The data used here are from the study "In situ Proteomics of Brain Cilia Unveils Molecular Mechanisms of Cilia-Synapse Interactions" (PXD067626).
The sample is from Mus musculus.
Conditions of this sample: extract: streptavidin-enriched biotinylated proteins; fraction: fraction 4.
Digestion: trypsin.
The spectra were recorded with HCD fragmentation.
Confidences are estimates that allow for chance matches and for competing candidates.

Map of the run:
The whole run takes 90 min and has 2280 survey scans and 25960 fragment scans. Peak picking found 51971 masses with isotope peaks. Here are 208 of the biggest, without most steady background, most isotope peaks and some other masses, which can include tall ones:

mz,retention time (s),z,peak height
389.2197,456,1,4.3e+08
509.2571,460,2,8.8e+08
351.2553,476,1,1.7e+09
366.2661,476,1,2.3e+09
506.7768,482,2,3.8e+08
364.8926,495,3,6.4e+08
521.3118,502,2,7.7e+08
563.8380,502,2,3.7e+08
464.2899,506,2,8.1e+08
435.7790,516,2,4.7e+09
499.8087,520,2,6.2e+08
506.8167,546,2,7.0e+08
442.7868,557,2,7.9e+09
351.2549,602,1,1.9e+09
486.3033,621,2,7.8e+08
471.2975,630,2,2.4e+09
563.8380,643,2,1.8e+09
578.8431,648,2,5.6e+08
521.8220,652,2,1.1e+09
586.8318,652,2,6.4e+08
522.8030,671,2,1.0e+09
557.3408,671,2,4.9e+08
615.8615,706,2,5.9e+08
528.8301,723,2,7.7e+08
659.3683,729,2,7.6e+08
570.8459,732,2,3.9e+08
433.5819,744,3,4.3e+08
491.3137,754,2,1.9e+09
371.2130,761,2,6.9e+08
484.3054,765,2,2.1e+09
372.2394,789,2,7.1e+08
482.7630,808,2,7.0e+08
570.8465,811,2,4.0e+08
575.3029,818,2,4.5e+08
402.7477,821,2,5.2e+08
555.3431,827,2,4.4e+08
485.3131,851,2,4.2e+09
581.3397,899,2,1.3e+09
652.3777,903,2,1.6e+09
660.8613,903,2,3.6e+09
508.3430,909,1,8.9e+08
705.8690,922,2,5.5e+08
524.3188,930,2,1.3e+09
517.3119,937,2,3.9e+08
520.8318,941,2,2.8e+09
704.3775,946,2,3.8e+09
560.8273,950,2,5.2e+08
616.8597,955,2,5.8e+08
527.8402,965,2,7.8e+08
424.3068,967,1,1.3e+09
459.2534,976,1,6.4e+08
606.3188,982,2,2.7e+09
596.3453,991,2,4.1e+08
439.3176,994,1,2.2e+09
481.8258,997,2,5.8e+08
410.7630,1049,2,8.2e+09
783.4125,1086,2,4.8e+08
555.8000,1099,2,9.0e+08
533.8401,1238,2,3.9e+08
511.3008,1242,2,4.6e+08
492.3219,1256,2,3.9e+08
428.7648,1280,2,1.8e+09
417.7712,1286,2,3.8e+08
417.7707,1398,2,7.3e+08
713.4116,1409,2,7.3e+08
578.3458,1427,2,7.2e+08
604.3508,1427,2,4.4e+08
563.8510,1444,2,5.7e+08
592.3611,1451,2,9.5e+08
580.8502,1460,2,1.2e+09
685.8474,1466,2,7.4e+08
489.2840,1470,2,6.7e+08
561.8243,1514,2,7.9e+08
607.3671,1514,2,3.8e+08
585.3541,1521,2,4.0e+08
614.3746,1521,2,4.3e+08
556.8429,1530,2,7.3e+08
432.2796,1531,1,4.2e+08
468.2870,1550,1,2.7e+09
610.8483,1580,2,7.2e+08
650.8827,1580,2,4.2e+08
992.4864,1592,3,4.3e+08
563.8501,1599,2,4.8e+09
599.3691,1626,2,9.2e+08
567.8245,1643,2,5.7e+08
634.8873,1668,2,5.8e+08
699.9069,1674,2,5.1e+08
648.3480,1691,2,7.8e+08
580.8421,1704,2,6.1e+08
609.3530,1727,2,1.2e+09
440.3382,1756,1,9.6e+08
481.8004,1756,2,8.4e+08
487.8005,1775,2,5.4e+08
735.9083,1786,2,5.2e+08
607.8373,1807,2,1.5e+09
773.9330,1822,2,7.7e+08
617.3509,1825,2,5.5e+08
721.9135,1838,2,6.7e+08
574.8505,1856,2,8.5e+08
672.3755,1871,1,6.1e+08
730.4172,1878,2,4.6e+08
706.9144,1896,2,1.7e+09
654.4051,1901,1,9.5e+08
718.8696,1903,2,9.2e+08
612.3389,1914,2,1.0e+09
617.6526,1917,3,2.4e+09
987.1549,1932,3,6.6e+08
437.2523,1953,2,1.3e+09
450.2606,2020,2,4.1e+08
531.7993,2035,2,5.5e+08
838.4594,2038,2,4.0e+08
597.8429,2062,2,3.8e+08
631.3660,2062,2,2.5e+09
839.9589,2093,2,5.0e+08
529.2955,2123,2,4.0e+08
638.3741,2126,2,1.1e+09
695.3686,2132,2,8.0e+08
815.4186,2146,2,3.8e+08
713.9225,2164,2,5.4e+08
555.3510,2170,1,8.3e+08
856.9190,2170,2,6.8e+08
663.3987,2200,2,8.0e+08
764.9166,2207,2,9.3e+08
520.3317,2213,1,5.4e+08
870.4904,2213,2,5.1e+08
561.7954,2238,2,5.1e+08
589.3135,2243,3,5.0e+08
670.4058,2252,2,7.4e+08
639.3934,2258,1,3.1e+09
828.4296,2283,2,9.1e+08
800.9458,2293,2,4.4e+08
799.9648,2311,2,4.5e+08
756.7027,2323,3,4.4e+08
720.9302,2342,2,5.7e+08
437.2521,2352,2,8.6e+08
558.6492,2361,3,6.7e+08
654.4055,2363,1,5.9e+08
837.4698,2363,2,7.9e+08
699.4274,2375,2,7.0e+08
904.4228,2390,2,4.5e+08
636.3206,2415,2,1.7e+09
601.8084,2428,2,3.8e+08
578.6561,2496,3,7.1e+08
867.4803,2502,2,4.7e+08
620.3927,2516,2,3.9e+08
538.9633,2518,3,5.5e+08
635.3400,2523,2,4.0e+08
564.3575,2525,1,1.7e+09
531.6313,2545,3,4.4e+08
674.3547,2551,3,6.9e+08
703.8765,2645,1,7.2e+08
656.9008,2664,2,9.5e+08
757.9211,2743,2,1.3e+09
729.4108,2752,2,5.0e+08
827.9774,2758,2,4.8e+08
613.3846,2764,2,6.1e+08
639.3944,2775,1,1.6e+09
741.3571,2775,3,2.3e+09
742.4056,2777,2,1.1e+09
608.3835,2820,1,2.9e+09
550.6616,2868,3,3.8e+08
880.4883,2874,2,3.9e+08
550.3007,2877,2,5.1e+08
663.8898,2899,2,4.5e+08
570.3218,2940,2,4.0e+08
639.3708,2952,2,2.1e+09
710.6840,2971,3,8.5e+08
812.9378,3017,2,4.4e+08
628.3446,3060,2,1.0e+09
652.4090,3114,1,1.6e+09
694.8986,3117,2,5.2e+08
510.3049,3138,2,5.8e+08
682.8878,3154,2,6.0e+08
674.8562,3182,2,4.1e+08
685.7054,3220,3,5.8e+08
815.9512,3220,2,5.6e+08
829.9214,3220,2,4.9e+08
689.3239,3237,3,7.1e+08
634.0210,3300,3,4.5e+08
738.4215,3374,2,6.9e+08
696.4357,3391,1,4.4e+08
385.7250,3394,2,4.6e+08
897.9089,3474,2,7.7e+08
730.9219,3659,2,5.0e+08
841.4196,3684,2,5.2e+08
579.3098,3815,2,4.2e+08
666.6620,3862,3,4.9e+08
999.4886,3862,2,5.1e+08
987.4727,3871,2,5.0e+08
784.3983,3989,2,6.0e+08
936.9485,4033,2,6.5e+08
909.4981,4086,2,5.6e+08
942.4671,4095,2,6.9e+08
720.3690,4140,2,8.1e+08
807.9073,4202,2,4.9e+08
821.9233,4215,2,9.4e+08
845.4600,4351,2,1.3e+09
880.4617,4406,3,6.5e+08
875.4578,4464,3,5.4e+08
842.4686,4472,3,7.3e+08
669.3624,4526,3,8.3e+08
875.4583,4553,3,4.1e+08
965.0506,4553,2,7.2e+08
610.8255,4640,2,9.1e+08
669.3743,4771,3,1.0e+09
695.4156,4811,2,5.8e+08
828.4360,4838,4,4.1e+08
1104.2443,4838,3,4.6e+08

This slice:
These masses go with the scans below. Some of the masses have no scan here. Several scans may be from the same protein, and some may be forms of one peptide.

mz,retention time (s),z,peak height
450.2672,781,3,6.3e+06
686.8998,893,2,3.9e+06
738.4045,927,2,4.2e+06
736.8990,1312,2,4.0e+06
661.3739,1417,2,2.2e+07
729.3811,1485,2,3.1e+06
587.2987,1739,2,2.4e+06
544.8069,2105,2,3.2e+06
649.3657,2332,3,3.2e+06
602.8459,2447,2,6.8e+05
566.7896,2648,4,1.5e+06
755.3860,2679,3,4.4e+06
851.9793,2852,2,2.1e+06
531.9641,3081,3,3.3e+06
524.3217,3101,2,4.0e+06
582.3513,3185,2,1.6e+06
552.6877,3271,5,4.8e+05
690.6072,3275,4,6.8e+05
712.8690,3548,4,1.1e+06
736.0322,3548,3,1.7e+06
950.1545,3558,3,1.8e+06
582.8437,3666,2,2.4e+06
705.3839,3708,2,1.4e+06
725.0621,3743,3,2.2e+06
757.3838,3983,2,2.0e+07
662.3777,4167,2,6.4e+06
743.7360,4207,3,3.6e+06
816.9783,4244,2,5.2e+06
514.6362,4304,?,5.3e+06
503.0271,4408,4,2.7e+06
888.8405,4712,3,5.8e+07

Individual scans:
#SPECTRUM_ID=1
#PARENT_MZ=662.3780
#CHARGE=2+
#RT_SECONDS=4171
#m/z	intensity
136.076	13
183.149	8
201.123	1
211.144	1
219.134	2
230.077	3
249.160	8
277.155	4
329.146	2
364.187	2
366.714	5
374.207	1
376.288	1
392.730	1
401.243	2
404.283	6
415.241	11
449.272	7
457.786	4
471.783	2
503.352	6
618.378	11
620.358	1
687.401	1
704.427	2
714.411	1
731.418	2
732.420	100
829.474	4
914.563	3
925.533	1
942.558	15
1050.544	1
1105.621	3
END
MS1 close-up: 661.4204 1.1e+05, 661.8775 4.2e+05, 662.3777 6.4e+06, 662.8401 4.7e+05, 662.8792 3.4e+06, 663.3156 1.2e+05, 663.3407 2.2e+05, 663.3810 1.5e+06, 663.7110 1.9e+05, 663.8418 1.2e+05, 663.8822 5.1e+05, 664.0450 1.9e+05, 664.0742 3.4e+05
Best hit: (+304.21)-VVDNPIYLS
Probability: 0.99
Peak identities: y2 219.134; b1 404.283; b2 503.352; b3 618.378; b4 732.420; b5 829.474; b6 942.558; b7 1105.621; y2-H2O 201.123; y3-H2O 364.187; b4-H2O 714.411; b6-NH3 925.533; a1 376.288; a4 704.427; a6 914.563; int(PI-CO) 183.149; int(PI) 211.144; int(DN) 230.077; int(IY-CO) 249.160; int(IY) 277.155; int(VDN) 329.146; int(PIY) 374.207; Y immonium 136.076

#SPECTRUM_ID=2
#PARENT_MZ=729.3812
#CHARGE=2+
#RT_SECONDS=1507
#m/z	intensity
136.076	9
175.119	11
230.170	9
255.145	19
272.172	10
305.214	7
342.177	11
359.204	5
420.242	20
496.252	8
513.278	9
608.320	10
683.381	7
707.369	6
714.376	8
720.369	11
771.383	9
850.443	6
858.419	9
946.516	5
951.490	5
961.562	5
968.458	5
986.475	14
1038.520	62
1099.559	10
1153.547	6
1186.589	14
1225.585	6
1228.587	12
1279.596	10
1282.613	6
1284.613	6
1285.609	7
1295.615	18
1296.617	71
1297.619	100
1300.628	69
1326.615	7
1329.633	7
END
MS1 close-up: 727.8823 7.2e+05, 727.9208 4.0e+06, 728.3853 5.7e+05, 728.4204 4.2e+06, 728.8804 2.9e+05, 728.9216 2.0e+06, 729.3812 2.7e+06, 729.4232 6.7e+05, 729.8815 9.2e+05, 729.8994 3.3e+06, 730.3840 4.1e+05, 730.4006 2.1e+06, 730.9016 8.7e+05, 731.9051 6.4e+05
Best hit: (+304.21)-DSTYSQLSPR
Probability: 0.99
Peak identities: y1 175.119; y2 272.172; y3 359.204; y7 850.443; y8 951.490; y9 1038.520; b1 420.242; b3 608.320; b4 771.383; b5 858.419; b6 986.475; b7 1099.559; b8 1186.589; y2-NH3 255.145; y3-NH3 342.177; b6-H2O 968.458; parent-H2O++ 720.369; Y immonium 136.076; whole tag 305.214

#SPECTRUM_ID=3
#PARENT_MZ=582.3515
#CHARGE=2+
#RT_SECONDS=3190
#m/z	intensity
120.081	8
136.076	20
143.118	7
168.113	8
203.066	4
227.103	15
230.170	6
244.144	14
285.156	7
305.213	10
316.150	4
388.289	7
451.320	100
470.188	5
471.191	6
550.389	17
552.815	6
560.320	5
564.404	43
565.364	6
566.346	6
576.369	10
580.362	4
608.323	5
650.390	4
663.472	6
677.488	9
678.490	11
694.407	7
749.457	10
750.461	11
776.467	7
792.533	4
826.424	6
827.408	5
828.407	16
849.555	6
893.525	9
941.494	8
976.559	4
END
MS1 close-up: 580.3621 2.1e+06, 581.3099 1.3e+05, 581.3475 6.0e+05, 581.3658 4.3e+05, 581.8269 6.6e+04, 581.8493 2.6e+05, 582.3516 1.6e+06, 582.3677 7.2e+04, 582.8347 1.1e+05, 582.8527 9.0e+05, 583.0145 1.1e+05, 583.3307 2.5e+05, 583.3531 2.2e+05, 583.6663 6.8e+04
Best hit: SDLGNLLK(+304.21)
Probability: 0.98
Peak identities: y1 451.320; y2 564.404; y3 677.488; b2 203.066; b3 316.150; b5-NH3 470.188; int(LGN) 285.156; whole tag 305.213

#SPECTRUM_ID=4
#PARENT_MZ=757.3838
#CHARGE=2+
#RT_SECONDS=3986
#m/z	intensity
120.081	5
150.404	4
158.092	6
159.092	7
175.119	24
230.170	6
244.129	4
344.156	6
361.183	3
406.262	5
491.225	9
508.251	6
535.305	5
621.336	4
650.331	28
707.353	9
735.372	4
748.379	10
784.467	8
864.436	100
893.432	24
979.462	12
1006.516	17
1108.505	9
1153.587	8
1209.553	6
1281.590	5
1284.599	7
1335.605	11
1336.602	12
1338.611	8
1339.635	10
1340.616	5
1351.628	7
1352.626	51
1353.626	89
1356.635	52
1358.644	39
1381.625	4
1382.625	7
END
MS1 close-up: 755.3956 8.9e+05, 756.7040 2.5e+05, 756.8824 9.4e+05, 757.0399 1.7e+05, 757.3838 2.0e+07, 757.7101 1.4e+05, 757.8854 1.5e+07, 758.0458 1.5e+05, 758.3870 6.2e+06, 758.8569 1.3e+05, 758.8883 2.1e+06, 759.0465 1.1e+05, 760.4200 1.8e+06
Best hit: (+304.21)-TEDGWIFGER
Probability: 0.99
Peak identities: y1 175.119; y3 361.183; y4 508.251; y5 621.336; y7 864.436; y8 979.462; y9 1108.505; b1 406.262; b2 535.305; b3 650.331; b4 707.353; b5 893.432; b6 1006.516; b7 1153.587; y1-NH3 158.092; y3-NH3 344.156; y4-NH3 491.225; parent-H2O++ 748.379; F immonium 120.081; W immonium 159.092

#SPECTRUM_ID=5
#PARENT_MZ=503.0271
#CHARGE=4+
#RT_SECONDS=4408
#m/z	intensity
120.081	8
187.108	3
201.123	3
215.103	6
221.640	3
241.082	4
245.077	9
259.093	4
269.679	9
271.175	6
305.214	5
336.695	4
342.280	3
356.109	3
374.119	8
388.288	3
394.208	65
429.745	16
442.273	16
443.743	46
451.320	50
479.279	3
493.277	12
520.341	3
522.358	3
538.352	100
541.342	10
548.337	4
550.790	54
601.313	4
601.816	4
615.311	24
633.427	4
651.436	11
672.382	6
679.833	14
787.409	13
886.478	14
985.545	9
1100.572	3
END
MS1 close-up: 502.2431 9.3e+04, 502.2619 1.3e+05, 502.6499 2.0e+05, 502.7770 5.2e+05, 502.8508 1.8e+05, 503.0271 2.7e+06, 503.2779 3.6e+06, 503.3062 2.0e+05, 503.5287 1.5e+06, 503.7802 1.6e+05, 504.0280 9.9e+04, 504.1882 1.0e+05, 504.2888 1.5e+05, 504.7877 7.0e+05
Best hit: (+304.21)-HVMDVVDEELSK(+304.21)
Probability: 0.99
Peak identities: y1 451.320; y2 538.352; y2++ 269.679; y3 651.436; b1 442.273; b1++ 221.640; b2 541.342; b2++ 271.175; b3 672.382; b3++ 336.695; b4 787.409; b4++ 394.208; b5 886.478; b5++ 443.743; b6 985.545; b6++ 493.277; b7 1100.572; b7++ 550.790; b8++ 615.311; b9++ 679.833; y2-H2O 520.341; y3-H2O 633.427; int(DV-CO) 187.108; int(LS) 201.123; int(DV) 215.103; int(EE-H2O) 241.082; int(DE) 245.077; int(EE) 259.093; int(DEE-H2O) 356.109; int(DEE) 374.119; whole tag 305.214

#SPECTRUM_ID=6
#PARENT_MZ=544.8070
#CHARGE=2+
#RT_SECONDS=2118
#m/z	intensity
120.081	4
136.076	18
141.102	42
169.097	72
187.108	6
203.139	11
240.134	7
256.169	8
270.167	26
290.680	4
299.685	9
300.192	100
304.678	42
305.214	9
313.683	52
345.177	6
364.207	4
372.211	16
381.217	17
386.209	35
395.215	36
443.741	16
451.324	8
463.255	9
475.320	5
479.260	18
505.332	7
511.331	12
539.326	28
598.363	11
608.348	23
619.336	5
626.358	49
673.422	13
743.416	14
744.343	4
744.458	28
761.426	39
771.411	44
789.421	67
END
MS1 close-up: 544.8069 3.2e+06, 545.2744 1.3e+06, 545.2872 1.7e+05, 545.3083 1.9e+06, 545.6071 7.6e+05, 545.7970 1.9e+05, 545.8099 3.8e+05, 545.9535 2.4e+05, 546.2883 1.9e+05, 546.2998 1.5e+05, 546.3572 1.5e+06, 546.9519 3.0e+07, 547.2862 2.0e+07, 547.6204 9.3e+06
Best hit: (+304.21)-PHSYPAL
Probability: 0.98
Peak identities: y2 203.139; y3 300.192; y4 463.255; b2 539.326; b3 626.358; b4 789.421; b4++ 395.215; b5++ 443.741; b6++ 479.260; b3-H2O 608.348; b4-H2O 771.411; b4-H2O++ 386.209; a2 511.331; a3 598.363; a4 761.426; int(PA-CO) 141.102; int(PA) 169.097; Y immonium 136.076; whole tag 305.214

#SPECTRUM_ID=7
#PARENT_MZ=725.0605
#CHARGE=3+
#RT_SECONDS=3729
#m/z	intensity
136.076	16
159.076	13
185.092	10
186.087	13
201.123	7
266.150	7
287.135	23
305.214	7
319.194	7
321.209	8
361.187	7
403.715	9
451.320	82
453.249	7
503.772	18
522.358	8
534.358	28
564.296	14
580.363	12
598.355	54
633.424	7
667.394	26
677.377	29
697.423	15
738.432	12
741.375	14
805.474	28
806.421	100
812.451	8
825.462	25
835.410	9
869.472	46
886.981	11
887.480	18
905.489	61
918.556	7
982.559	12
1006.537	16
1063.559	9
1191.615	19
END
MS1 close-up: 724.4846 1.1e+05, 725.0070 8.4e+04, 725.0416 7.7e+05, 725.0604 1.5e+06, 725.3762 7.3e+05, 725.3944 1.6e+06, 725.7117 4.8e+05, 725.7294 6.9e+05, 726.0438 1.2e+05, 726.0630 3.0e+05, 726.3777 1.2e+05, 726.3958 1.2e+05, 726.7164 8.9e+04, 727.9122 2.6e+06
Best hit: (+304.21)-DGSLEVTGQLGDVM(+15.99)K(+304.21)
Probability: 0.99
Peak identities: y1 451.320; y2 598.355; y3 697.423; y4 812.451; y5 869.472; y6 982.559; b3 564.296; b4 677.377; b5 806.421; b6 905.489; b7 1006.537; b8 1063.559; b9 1191.615; y2-CH4SO 534.358; y3-CH4SO 633.424; y5-CH4SO 805.474; y6-CH4SO 918.556; b6-H2O 887.480; int(TG) 159.076; int(GQ) 186.087; int(SL) 201.123; int(TGQ) 287.135; whole tag 305.214

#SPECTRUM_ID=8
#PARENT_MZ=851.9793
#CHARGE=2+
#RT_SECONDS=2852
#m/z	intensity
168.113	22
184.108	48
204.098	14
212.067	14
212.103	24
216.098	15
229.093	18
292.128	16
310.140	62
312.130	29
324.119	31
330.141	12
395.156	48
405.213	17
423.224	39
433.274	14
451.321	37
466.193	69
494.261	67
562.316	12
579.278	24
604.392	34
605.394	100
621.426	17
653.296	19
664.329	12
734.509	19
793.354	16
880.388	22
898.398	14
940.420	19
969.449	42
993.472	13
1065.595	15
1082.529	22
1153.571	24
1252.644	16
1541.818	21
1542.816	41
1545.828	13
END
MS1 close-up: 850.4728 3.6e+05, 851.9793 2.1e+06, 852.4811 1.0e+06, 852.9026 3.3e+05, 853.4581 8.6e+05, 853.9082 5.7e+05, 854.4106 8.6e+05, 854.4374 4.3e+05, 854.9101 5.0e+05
Best hit: (+304.21)-QEYEDIAVK(+304.21)
Probability: 0.99
Peak identities: y1 451.321; y3 621.426; y4 734.509; b1 433.274; b2 562.316; b5 969.449; b6 1082.529; b7 1153.571; b8 1252.644

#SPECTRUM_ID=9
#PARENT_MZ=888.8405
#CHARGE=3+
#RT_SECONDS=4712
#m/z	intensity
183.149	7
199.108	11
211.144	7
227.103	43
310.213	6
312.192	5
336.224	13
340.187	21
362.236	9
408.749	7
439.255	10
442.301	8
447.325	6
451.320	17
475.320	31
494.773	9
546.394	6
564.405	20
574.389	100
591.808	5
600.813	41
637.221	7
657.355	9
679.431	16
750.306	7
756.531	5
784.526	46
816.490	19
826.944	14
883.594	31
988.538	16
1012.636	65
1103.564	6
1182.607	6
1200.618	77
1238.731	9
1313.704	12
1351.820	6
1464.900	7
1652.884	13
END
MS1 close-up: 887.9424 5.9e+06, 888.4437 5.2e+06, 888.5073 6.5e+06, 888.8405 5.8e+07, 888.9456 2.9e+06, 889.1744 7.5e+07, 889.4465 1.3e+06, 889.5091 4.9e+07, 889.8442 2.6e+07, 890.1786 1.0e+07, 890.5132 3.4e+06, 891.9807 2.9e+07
Best hit: (+304.21)-GIVPIVEPEILPDGDHDLK(+304.21)
Probability: 0.99
Peak identities: y1 451.320; y2 564.405; y3 679.431; y4 816.490; y4++ 408.749; y6 988.538; y6++ 494.773; y7 1103.564; y8 1200.618; y8++ 600.813; y9 1313.704; y9++ 657.355; y12 1652.884; y12++ 826.944; b1 362.236; b2 475.320; b3 574.389; b5 784.526; b6 883.594; b7 1012.636; b9 1238.731; b10 1351.820; b11 1464.900; y8-H2O 1182.607; y8-H2O++ 591.808; a2 447.325; a3 546.394; a5 756.531; int(PI-CO) 183.149; int(EP-CO) 199.108; int(PI) 211.144; int(EP) 227.103; int(IVP) 310.213; int(PEI) 340.187; int(PIVE) 439.255; int(PDGDHD) 637.221

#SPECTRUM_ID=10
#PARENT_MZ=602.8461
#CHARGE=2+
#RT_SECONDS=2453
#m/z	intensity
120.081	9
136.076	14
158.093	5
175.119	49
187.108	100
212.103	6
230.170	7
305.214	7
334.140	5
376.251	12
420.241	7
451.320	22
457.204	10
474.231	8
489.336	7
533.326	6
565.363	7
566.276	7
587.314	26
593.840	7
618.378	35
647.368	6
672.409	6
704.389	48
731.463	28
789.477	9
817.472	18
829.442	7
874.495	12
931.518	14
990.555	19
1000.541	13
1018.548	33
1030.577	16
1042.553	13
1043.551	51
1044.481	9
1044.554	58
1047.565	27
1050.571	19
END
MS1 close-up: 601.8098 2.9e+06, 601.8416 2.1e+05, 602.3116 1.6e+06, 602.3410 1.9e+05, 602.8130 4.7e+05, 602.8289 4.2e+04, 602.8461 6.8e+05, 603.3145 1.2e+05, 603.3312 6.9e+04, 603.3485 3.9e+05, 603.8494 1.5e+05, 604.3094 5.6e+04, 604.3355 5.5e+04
Best hit: (+304.21)-ALELPSDR
Probability: 0.98
Peak identities: y1 175.119; y4 474.231; y5 587.314; y7 829.442; b1 376.251; b2 489.336; b3 618.378; b4 731.463; b7 1030.577; y1-NH3 158.093; y4-NH3 457.204; parent-H2O++ 593.840; whole tag 305.214

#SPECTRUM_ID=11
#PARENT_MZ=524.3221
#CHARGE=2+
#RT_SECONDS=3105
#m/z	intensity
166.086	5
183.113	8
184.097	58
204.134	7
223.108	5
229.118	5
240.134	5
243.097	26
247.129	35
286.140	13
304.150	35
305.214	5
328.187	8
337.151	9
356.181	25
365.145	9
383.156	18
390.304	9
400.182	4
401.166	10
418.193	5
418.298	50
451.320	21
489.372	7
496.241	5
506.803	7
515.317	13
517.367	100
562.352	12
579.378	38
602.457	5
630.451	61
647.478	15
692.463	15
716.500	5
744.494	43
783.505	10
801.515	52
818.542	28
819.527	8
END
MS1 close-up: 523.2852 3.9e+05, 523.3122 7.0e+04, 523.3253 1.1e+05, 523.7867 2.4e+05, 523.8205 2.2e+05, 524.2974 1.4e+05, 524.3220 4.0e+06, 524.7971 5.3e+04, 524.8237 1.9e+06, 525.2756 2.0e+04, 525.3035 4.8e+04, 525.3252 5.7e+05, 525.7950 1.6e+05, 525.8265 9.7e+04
Best hit: (+304.21)-IVLNGID
Probability: 0.95
Peak identities: y2 247.129; y3 304.150; y4 418.193; b1 418.298; b2 517.367; b3 630.451; b4 744.494; b5 801.515; y2-H2O 229.118; y3-H2O 286.140; y4-H2O 400.182; y4-NH3 401.166; b5-H2O 783.505; a1 390.304; a2 489.372; a3 602.457; a4 716.500; parent-H2O++ 515.317; whole tag 305.214

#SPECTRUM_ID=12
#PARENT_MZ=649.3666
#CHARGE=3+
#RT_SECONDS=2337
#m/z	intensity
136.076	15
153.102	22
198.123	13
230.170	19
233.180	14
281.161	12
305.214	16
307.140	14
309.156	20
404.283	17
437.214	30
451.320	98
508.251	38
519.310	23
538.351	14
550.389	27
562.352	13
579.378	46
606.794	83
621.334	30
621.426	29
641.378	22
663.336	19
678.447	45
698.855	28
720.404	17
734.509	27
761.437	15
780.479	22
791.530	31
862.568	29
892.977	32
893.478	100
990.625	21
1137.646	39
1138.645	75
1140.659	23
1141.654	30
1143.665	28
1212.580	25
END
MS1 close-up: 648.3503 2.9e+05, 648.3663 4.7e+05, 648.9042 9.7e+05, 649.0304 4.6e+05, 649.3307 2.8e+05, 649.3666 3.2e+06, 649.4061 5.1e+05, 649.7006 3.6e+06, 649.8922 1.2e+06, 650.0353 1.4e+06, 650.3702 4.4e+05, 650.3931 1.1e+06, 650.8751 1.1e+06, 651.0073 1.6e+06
Relative to scan 8, this peptide measures about 243.13 Da heavier. The peaks in common include scan 8's y1, y3 and y4. Shifted by that mass: that scan's b5 to 1212.580 (b7 here).
Best hit: (+304.21)-SRQEYEDIAVK(+304.21)
Probability: 0.99
Peak identities: y1 451.320; y2 550.389; y3 621.426; y4 734.509; b7 1212.580; b7++ 606.794; b8++ 663.336; b9++ 698.855; Y immonium 136.076; whole tag 305.214

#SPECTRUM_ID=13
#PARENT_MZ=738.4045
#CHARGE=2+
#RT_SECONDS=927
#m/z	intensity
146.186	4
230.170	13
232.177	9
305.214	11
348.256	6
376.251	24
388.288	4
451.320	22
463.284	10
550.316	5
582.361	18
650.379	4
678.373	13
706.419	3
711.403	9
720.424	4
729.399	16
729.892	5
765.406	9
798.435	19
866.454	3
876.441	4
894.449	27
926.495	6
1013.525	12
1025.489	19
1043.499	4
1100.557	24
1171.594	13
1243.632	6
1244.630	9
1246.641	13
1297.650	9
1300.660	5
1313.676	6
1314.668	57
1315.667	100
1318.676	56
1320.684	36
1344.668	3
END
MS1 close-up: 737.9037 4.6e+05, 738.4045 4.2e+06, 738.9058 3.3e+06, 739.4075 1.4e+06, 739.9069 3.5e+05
Best hit: (+304.21)-ASSQSEMK(+304.21)
Probability: 0.99
Peak identities: y1 451.320; y2 582.361; y3 711.403; y4 798.435; y5 926.495; y6 1013.525; y7 1100.557; b1 376.251; b2 463.284; b3 550.316; b4 678.373; b5 765.406; b6 894.449; b7 1025.489; b6-H2O 876.441; a1 348.256; a4 650.379; a6 866.454; parent-H2O++ 729.399; parent-NH3++ 729.892; whole tag 305.214

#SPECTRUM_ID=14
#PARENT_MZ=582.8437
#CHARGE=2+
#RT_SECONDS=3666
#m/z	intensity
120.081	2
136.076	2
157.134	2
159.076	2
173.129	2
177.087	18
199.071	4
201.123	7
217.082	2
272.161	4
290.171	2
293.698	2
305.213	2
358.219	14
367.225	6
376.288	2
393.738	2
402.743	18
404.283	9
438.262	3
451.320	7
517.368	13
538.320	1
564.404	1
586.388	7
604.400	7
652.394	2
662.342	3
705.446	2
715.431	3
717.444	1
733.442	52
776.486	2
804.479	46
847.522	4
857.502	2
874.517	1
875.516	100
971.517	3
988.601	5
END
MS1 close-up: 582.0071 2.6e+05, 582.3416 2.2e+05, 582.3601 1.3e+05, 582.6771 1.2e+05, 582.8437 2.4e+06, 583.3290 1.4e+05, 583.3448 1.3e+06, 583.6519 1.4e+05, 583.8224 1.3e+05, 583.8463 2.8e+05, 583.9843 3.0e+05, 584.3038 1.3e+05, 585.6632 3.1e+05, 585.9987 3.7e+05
Best hit: (+304.21)-VLSEAAISA
Probability: 0.99
Peak identities: y2 177.087; y3 290.171; b1 404.283; b2 517.368; b3 604.400; b4 733.442; b5 804.479; b6 875.516; b7 988.601; y2-H2O 159.076; y3-H2O 272.161; b3-H2O 586.388; b4-H2O 715.431; b6-H2O 857.502; a1 376.288; a4 705.446; a5 776.486; a6 847.522; int(LS-CO) 173.129; int(SE-H2O) 199.071; int(LS) 201.123; int(SE) 217.082; whole tag 305.213

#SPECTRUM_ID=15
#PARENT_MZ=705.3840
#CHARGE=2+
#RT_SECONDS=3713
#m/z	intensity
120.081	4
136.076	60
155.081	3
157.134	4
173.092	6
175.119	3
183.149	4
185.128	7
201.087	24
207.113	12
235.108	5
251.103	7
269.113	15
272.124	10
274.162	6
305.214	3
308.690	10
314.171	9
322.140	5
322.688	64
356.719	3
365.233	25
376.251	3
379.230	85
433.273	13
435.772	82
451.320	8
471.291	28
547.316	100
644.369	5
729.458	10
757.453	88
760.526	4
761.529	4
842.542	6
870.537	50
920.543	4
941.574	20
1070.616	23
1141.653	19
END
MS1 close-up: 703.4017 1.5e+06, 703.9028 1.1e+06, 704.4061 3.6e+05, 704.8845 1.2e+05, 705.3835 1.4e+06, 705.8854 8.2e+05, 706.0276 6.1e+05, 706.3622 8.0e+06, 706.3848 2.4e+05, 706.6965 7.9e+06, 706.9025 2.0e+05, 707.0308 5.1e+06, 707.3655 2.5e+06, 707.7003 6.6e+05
Best hit: (+304.21)-QNPLLAEAYS
Probability: 0.99
Peak identities: y2 269.113; b1 433.273; b2 547.316; b3 644.369; b4 757.453; b5 870.537; b6 941.574; b7 1070.616; b8 1141.653; y2-H2O 251.103; y3-H2O 322.140; a4 729.458; a5 842.542; int(LA-CO) 157.134; int(AE-CO) 173.092; int(LA) 185.128; int(AE) 201.087; int(AY-CO) 207.113; int(AY) 235.108; int(AEA) 272.124; int(LAE) 314.171; Y immonium 136.076; whole tag 305.214

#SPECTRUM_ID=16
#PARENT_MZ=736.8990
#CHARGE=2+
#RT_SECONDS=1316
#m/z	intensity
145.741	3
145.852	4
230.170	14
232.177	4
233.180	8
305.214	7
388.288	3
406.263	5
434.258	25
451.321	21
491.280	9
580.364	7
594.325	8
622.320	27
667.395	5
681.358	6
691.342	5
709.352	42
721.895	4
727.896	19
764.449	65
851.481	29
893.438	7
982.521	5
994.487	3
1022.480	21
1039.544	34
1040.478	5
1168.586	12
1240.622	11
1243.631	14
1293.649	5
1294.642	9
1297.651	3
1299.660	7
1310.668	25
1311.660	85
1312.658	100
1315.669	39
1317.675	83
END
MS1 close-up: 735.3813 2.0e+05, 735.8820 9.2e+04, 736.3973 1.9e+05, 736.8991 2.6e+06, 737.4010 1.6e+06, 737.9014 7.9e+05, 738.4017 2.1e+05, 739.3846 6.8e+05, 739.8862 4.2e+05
Best hit: (+304.21)-EGMSPSEK(+304.21)
Probability: 0.99
Peak identities: y1 451.321; y2 580.364; y3 667.395; y4 764.449; y5 851.481; y6 982.521; y7 1039.544; b1 434.258; b2 491.280; b3 622.320; b4 709.352; b6 893.438; b7 1022.480; b4-H2O 691.342; a1 406.263; a3 594.325; a4 681.358; a7 994.487; parent-H2O++ 727.896; whole tag 305.214

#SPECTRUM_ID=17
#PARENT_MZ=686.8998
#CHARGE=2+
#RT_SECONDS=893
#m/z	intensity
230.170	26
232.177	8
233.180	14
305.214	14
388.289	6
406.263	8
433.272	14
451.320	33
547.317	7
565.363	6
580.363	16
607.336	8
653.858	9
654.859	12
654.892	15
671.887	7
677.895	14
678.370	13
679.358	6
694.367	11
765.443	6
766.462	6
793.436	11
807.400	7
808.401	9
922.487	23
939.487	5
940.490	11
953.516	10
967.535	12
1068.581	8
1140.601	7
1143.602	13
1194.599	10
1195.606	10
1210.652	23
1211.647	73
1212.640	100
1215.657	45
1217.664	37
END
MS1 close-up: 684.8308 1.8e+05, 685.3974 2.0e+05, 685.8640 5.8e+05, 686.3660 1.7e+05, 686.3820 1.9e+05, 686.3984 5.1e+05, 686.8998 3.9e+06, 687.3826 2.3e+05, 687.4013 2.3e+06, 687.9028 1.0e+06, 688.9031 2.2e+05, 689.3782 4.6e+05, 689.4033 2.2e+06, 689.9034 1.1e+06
Best hit: (+304.21)-TSNSVEK(+304.21)
Probability: 0.95
Peak identities: y1 451.320; y2 580.363; y4 766.462; y6 967.535; b1 406.263; b3 607.336; b4 694.367; b5 793.436; b6 922.487; a5 765.443; parent-H2O++ 677.895; whole tag 305.214

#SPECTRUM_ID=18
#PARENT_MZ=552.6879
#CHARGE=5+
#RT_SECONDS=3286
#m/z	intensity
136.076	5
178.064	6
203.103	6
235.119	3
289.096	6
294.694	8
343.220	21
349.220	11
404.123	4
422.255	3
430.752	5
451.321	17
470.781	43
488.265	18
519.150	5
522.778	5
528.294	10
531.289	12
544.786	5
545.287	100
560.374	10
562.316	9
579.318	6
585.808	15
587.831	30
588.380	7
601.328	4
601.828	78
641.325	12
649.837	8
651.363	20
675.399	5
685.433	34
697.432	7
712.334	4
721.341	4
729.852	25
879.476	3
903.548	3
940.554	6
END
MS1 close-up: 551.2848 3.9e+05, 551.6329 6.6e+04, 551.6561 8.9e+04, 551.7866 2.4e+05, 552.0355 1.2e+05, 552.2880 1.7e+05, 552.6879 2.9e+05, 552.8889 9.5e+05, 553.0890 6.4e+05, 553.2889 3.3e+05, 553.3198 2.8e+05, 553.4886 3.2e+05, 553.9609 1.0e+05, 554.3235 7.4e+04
Best hit: (+304.21)-ALAHYDNIVC(+57.02)QDDPSAPHK(+304.21)
Probability: 0.99
Peak identities: y1 451.321; y2 588.380; y2++ 294.694; y3 685.433; y3++ 343.220; y5++ 422.255; y6 940.554; y6++ 470.781; y7++ 528.294; y8++ 585.808; y9++ 649.837; y10++ 729.852; b3 560.374; b4 697.432; b4++ 349.220; b5++ 430.752; b6++ 488.265; b7++ 545.287; b8++ 601.828; b9++ 651.363; y9-NH3++ 641.325; y10-NH3++ 721.341; int(PH) 235.119; int(C(+57.02)Q) 289.096; int(C(+57.02)QD) 404.123; int(C(+57.02)QDD) 519.150; Y immonium 136.076

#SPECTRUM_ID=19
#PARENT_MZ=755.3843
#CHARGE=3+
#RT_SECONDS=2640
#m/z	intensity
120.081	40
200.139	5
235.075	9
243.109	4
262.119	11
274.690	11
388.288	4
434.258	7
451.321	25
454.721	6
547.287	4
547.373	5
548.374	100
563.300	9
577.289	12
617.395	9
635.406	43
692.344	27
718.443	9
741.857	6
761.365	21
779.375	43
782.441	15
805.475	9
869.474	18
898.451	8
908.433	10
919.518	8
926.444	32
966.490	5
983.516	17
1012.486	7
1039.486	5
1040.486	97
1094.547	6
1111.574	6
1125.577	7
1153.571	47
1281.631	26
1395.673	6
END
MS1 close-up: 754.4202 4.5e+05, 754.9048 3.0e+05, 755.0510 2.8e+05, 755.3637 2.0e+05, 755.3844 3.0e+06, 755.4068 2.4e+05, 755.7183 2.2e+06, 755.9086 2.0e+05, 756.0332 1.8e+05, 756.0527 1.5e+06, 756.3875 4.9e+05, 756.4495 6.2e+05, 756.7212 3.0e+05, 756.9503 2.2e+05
Best hit: (+304.21)-EEESFNIQNSM(+15.99)SPK(+304.21)
Probability: 0.99
Peak identities: y1 451.321; y2 548.374; y2++ 274.690; y3 635.406; y4 782.441; y5 869.474; y6 983.516; y7 1111.574; b1 434.258; b2 563.300; b3 692.344; b4 779.375; b5 926.444; b6 1040.486; b7 1153.571; b8 1281.631; b9 1395.673; y3-H2O 617.395; y4-CH4SO 718.443; y5-CH4SO 805.475; y6-CH4SO 919.518; y6-NH3 966.490; y7-NH3 1094.547; y7-H2O++ 547.287; b4-H2O 761.365; b5-H2O 908.433; a5 898.451; a6 1012.486; a7 1125.577; int(SM(+15.99)) 235.075; int(QN) 243.109; int(FN) 262.119; F immonium 120.081

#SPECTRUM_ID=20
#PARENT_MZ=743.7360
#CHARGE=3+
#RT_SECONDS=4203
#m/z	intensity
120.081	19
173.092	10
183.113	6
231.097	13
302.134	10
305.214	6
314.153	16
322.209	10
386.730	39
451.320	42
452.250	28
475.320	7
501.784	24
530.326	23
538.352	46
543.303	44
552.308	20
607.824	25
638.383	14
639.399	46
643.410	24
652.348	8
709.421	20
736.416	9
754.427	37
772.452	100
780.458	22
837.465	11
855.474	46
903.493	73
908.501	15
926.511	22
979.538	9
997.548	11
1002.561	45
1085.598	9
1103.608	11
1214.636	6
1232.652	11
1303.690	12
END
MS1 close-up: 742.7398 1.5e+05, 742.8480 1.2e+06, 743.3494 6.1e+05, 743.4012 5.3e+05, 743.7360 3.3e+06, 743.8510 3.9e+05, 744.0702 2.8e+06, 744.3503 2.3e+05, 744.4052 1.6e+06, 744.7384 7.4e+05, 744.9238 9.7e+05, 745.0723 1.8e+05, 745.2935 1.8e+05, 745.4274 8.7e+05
Best hit: (+304.21)-PQLEMVTEAATDTSK(+304.21)
Probability: 0.99
Peak identities: y1 451.320; y2 538.352; y3 639.399; y4 754.427; y5 855.474; y6 926.511; y7 997.548; b2 530.326; b3 643.410; b4 772.452; b5 903.493; b6 1002.561; b7 1103.608; b8 1232.652; b9 1303.690; y4-H2O 736.416; y5-H2O 837.465; y6-H2O 908.501; y7-H2O 979.538; b7-H2O 1085.598; b8-H2O 1214.636; int(AT) 173.092; int(TE) 231.097; int(TEA) 302.134; whole tag 305.214

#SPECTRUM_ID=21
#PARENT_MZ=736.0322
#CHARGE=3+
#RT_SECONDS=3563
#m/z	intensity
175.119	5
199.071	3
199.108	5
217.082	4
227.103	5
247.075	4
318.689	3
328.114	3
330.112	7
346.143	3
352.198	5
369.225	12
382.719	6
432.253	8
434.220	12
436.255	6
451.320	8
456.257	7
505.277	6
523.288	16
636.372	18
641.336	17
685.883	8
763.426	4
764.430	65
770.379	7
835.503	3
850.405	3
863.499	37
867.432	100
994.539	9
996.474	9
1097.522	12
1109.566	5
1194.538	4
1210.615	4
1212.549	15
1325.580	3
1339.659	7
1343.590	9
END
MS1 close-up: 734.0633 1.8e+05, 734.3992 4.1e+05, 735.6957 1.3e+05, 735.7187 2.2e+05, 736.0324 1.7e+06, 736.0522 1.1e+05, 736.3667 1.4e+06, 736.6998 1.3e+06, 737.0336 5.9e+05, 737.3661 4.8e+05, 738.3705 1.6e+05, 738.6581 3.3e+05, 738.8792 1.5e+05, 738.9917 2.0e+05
Best hit: (+304.21)-MSLQVMDTEPEGQSPPR
Probability: 0.99
Peak identities: y1 175.119; y3 369.225; y4 456.257; y6 641.336; y7 770.379; y8 867.432; y8++ 434.220; y9 996.474; y10 1097.522; y11 1212.549; y12 1343.590; b1 436.255; b2 523.288; b3 636.372; b4 764.430; b5 863.499; b6 994.539; b7 1109.566; b8 1210.615; b9 1339.659; y3-NH3 352.198; y8-NH3 850.405; y11-H2O 1194.538; y12-H2O 1325.580; b2-H2O 505.277; a5 835.503; int(DT-H2O) 199.071; int(EP-CO) 199.108; int(DT) 217.082; int(EP) 227.103; int(MD) 247.075; int(VMD) 346.143

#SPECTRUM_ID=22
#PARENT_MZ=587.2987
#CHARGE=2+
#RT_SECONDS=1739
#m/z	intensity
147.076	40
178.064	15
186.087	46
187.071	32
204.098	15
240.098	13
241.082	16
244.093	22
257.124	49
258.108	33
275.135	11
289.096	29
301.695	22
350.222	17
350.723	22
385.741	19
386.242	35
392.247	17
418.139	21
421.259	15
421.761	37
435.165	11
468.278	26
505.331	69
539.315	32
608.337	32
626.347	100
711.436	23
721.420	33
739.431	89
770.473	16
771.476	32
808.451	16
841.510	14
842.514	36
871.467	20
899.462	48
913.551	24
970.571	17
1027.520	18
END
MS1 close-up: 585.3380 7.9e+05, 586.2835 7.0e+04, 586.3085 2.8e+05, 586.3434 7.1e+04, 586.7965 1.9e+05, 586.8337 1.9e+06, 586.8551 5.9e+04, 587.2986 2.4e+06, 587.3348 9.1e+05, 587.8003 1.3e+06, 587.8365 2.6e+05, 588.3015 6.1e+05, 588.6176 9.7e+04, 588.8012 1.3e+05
Best hit: (+304.21)-YASIC(+57.02)QQ
Probability: 0.99
Peak identities: y1 147.076; y2 275.135; y3 435.165; b1 468.278; b2 539.315; b3 626.347; b4 739.431; b5 899.462; b6 1027.520; y2-H2O 257.124; y2-NH3 258.108; y3-NH3 418.139; b3-H2O 608.337; b4-H2O 721.420; a4 711.436; a5 871.467; int(C(+57.02)Q) 289.096

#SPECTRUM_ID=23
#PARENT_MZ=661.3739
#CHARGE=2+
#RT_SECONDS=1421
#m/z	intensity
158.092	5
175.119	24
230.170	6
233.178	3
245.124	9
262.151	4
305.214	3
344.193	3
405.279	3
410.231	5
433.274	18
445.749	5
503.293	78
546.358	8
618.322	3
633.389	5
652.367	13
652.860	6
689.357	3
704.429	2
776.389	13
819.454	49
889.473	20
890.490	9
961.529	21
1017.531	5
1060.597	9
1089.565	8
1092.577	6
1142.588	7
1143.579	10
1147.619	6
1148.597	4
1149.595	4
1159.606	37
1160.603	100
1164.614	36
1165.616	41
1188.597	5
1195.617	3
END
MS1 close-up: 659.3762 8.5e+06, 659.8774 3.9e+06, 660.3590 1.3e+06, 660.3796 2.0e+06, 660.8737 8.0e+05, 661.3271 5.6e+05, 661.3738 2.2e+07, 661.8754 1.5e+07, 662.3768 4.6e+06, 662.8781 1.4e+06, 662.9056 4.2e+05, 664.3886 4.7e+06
Best hit: (+304.21)-QLSADAAVSR
Probability: 0.99
Peak identities: y1 175.119; y2 262.151; y5 503.293; y6 618.322; y7 689.357; y8 776.389; y9 889.473; b1 433.274; b2 546.358; b3 633.389; b4 704.429; b5 819.454; b6 890.490; b7 961.529; b8 1060.597; b9 1147.619; y1-NH3 158.092; y2-NH3 245.124; y3-NH3 344.193; a1 405.279; parent-H2O++ 652.367; parent-NH3++ 652.860; whole tag 305.214

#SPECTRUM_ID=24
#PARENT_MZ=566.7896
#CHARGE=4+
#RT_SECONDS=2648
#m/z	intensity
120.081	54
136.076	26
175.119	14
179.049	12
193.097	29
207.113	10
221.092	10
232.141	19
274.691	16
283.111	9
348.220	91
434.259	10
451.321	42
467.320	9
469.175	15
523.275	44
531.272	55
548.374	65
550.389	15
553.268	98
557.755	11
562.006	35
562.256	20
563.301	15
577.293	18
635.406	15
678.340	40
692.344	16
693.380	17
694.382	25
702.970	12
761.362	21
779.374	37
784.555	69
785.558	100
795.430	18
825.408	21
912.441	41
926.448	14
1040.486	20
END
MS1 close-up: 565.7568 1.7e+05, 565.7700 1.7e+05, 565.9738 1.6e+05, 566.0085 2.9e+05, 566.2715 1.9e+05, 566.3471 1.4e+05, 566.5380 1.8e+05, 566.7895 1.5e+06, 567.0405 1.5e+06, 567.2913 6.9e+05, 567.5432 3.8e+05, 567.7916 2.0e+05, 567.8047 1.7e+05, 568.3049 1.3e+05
The same neutral mass as scan 19, at another charge and at about the same time. Recurring here: that scan's b3, b4, b5, b6, y1, y2, y2++ and y3.
Best hit: (+304.21)-EEESFNIQNSM(+15.99)SPK(+304.21)
Probability: 0.99
Peak identities: y1 451.321; y2 548.374; y2++ 274.691; y3 635.406; b1 434.259; b2 563.301; b3 692.344; b4 779.374; b5 926.448; b6 1040.486; b4-H2O 761.362; F immonium 120.081

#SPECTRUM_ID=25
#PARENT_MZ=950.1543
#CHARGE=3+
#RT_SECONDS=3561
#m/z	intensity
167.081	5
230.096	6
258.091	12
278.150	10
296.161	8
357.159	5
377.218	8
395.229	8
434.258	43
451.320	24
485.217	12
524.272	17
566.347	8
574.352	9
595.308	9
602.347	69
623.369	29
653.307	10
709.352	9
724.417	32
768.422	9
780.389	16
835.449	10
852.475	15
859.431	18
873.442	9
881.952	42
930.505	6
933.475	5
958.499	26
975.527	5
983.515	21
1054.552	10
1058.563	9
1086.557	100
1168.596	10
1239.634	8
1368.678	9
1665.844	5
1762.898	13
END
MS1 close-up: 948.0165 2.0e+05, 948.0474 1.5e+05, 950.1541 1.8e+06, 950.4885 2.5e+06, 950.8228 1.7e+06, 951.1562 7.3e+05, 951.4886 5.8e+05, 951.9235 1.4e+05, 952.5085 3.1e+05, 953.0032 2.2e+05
Best hit: (+304.21)-EPAPC(+57.02)VQPPTVEANAMQTGDK(+304.21)
Probability: 0.99
Peak identities: y1 451.320; y2 566.347; y3 623.369; y4 724.417; y5 852.475; y6 983.515; y7 1054.552; y8 1168.596; y9 1239.634; y10 1368.678; y13 1665.844; y14 1762.898; y14++ 881.952; b1 434.258; b3 602.347; b5 859.431; b6 958.499; b7 1086.557; y5-NH3 835.449; y14-NH3++ 873.442; a3 574.352; a6 930.505; a7 1058.563; int(PC(+57.02)-CO) 230.096; int(PC(+57.02)) 258.091; int(PPT-H2O) 278.150; int(PPT) 296.161; int(PC(+57.02)V) 357.159; int(PPTV) 395.229; int(PC(+57.02)VQ) 485.217; int(PPTVE) 524.272; int(PPTVEA) 595.308; int(PAPC(+57.02)VQ) 653.307

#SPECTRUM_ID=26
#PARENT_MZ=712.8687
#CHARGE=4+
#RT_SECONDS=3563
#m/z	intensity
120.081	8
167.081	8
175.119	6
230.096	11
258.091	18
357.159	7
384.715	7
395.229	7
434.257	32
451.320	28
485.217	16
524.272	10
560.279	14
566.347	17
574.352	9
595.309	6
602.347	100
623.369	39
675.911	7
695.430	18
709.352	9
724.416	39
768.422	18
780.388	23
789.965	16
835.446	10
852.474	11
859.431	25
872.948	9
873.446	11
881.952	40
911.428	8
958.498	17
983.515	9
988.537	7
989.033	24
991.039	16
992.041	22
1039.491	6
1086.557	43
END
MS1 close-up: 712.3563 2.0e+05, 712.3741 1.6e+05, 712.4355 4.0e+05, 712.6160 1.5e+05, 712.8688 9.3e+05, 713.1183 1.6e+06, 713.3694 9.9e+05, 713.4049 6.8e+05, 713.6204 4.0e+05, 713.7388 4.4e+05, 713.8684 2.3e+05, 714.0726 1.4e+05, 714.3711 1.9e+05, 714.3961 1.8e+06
Same neutral mass as scan 25, at another charge and at about the same time. Shared peaks include that scan's b7, y1, y2, y3, y4, y5, y6 and y14++.
Best hit: (+304.21)-EPAPC(+57.02)VQPPTVEANAMQTGDK(+304.21)
Probability: 0.99
Peak identities: y1 451.320; y2 566.347; y3 623.369; y4 724.416; y5 852.474; y6 983.515; y14++ 881.952; b1 434.257; b3 602.347; b5 859.431; b6 958.498; b7 1086.557; y5-NH3 835.446; y14-H2O++ 872.948; y14-NH3++ 873.446; a3 574.352; int(PC(+57.02)-CO) 230.096; int(PC(+57.02)) 258.091; int(PC(+57.02)V) 357.159; int(PPTV) 395.229; int(PC(+57.02)VQ) 485.217; int(PPTVE) 524.272; int(PPTVEA) 595.309

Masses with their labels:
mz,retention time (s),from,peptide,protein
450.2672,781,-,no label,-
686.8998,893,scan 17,(+304.21)-TSNSVEK(+304.21),Bcas1
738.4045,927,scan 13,(+304.21)-ASSQSEMK(+304.21),Ngef
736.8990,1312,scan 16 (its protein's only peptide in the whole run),(+304.21)-EGMSPSEK(+304.21),Tnik (rests on one peptide)
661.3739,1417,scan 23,(+304.21)-QLSADAAVSR,Elfn2
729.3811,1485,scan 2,(+304.21)-DSTYSQLSPR,Elfn2
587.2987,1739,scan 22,(+304.21)-YASIC(+57.02)QQ,Aldoc (or a close relative)
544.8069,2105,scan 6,(+304.21)-PHSYPAL,Aldoc
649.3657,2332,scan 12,(+304.21)-SRQEYEDIAVK(+304.21),Ogt
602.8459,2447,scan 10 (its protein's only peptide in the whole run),(+304.21)-ALELPSDR,Fam135b (rests on one peptide)
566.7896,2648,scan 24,(+304.21)-EEESFNIQNSM(+15.99)SPK(+304.21),Cspg5
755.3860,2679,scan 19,(+304.21)-EEESFNIQNSM(+15.99)SPK(+304.21),Cspg5
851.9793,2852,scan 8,(+304.21)-QEYEDIAVK(+304.21),Ogt
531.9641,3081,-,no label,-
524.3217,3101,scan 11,(+304.21)-IVLNGID,Ogt
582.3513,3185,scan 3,SDLGNLLK(+304.21),Ogt
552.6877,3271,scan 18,(+304.21)-ALAHYDNIVC(+57.02)QDDPSAPHK(+304.21),Cspg5
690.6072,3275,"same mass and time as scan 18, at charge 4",(+304.21)-ALAHYDNIVC(+57.02)QDDPSAPHK(+304.21),Cspg5
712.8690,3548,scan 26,(+304.21)-EPAPC(+57.02)VQPPTVEANAMQTGDK(+304.21),Bcas1
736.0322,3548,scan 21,(+304.21)-MSLQVMDTEPEGQSPPR,Plppr4
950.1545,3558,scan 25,(+304.21)-EPAPC(+57.02)VQPPTVEANAMQTGDK(+304.21),Bcas1
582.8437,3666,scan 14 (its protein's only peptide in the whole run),(+304.21)-VLSEAAISA,Acsl3 (rests on one peptide)
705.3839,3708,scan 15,(+304.21)-QNPLLAEAYS,Ogt
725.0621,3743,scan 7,(+304.21)-DGSLEVTGQLGDVM(+15.99)K(+304.21),Lonp1
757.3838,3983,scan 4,(+304.21)-TEDGWIFGER,Ngef
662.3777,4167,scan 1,(+304.21)-VVDNPIYLS,Lonp1
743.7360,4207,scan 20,(+304.21)-PQLEMVTEAATDTSK(+304.21),Lonp1
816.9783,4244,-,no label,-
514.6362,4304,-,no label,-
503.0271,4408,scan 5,(+304.21)-HVMDVVDEELSK(+304.21),Lonp1
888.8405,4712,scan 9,(+304.21)-GIVPIVEPEILPDGDHDLK(+304.21),Aldoc (or a close relative)

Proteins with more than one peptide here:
- Scans 1, 5, 7 and 20: 4 peptides of Lon protease homolog, mitochondrial (Lonp1, Q8CGK3). These scans cover residues 243-257, 313-321, 422-433 and 786-800 of its 949 residues.
- Scans 2 and 23: 2 peptides of Protein phosphatase 1 regulatory subunit 29 (Elfn2, Q68FM6). These scans cover residues 620-629 and 743-752 of its 823 residues.
- Scans 3, 8, 11, 12 and 15: 5 peptides of UDP-N-acetylglucosamine--peptide N-acetylglucosaminyltransferase 110 kDa subunit (Ogt, Q8CGY8). These scans cover residues 84-93, 161-168, 734-740 and 972-982 of its 1046 residues.
- Scans 4 and 13: 2 peptides of Ephexin-1 (Ngef, Q8CHT1). These scans cover residues 583-590 and 645-654 of its 710 residues.
- Scans 6, 9 and 22: 3 peptides of Fructose-bisphosphate aldolase C (Aldoc, P05063). These scans cover residues 2-8, 174-180 and 182-200 of its 363 residues. 2 of the peptides could also come from a close relative.
- Scans 17, 25 and 26: 2 peptides of Breast carcinoma-amplified sequence 1 homolog (Bcas1, Q80YN3). These scans cover residues 516-522 and 570-590 of its 633 residues.
- Scans 18, 19 and 24: 2 peptides of Chondroitin sulfate proteoglycan 5 (Cspg5, Q71M36). These scans cover residues 503-521 and 532-545 of its 566 residues.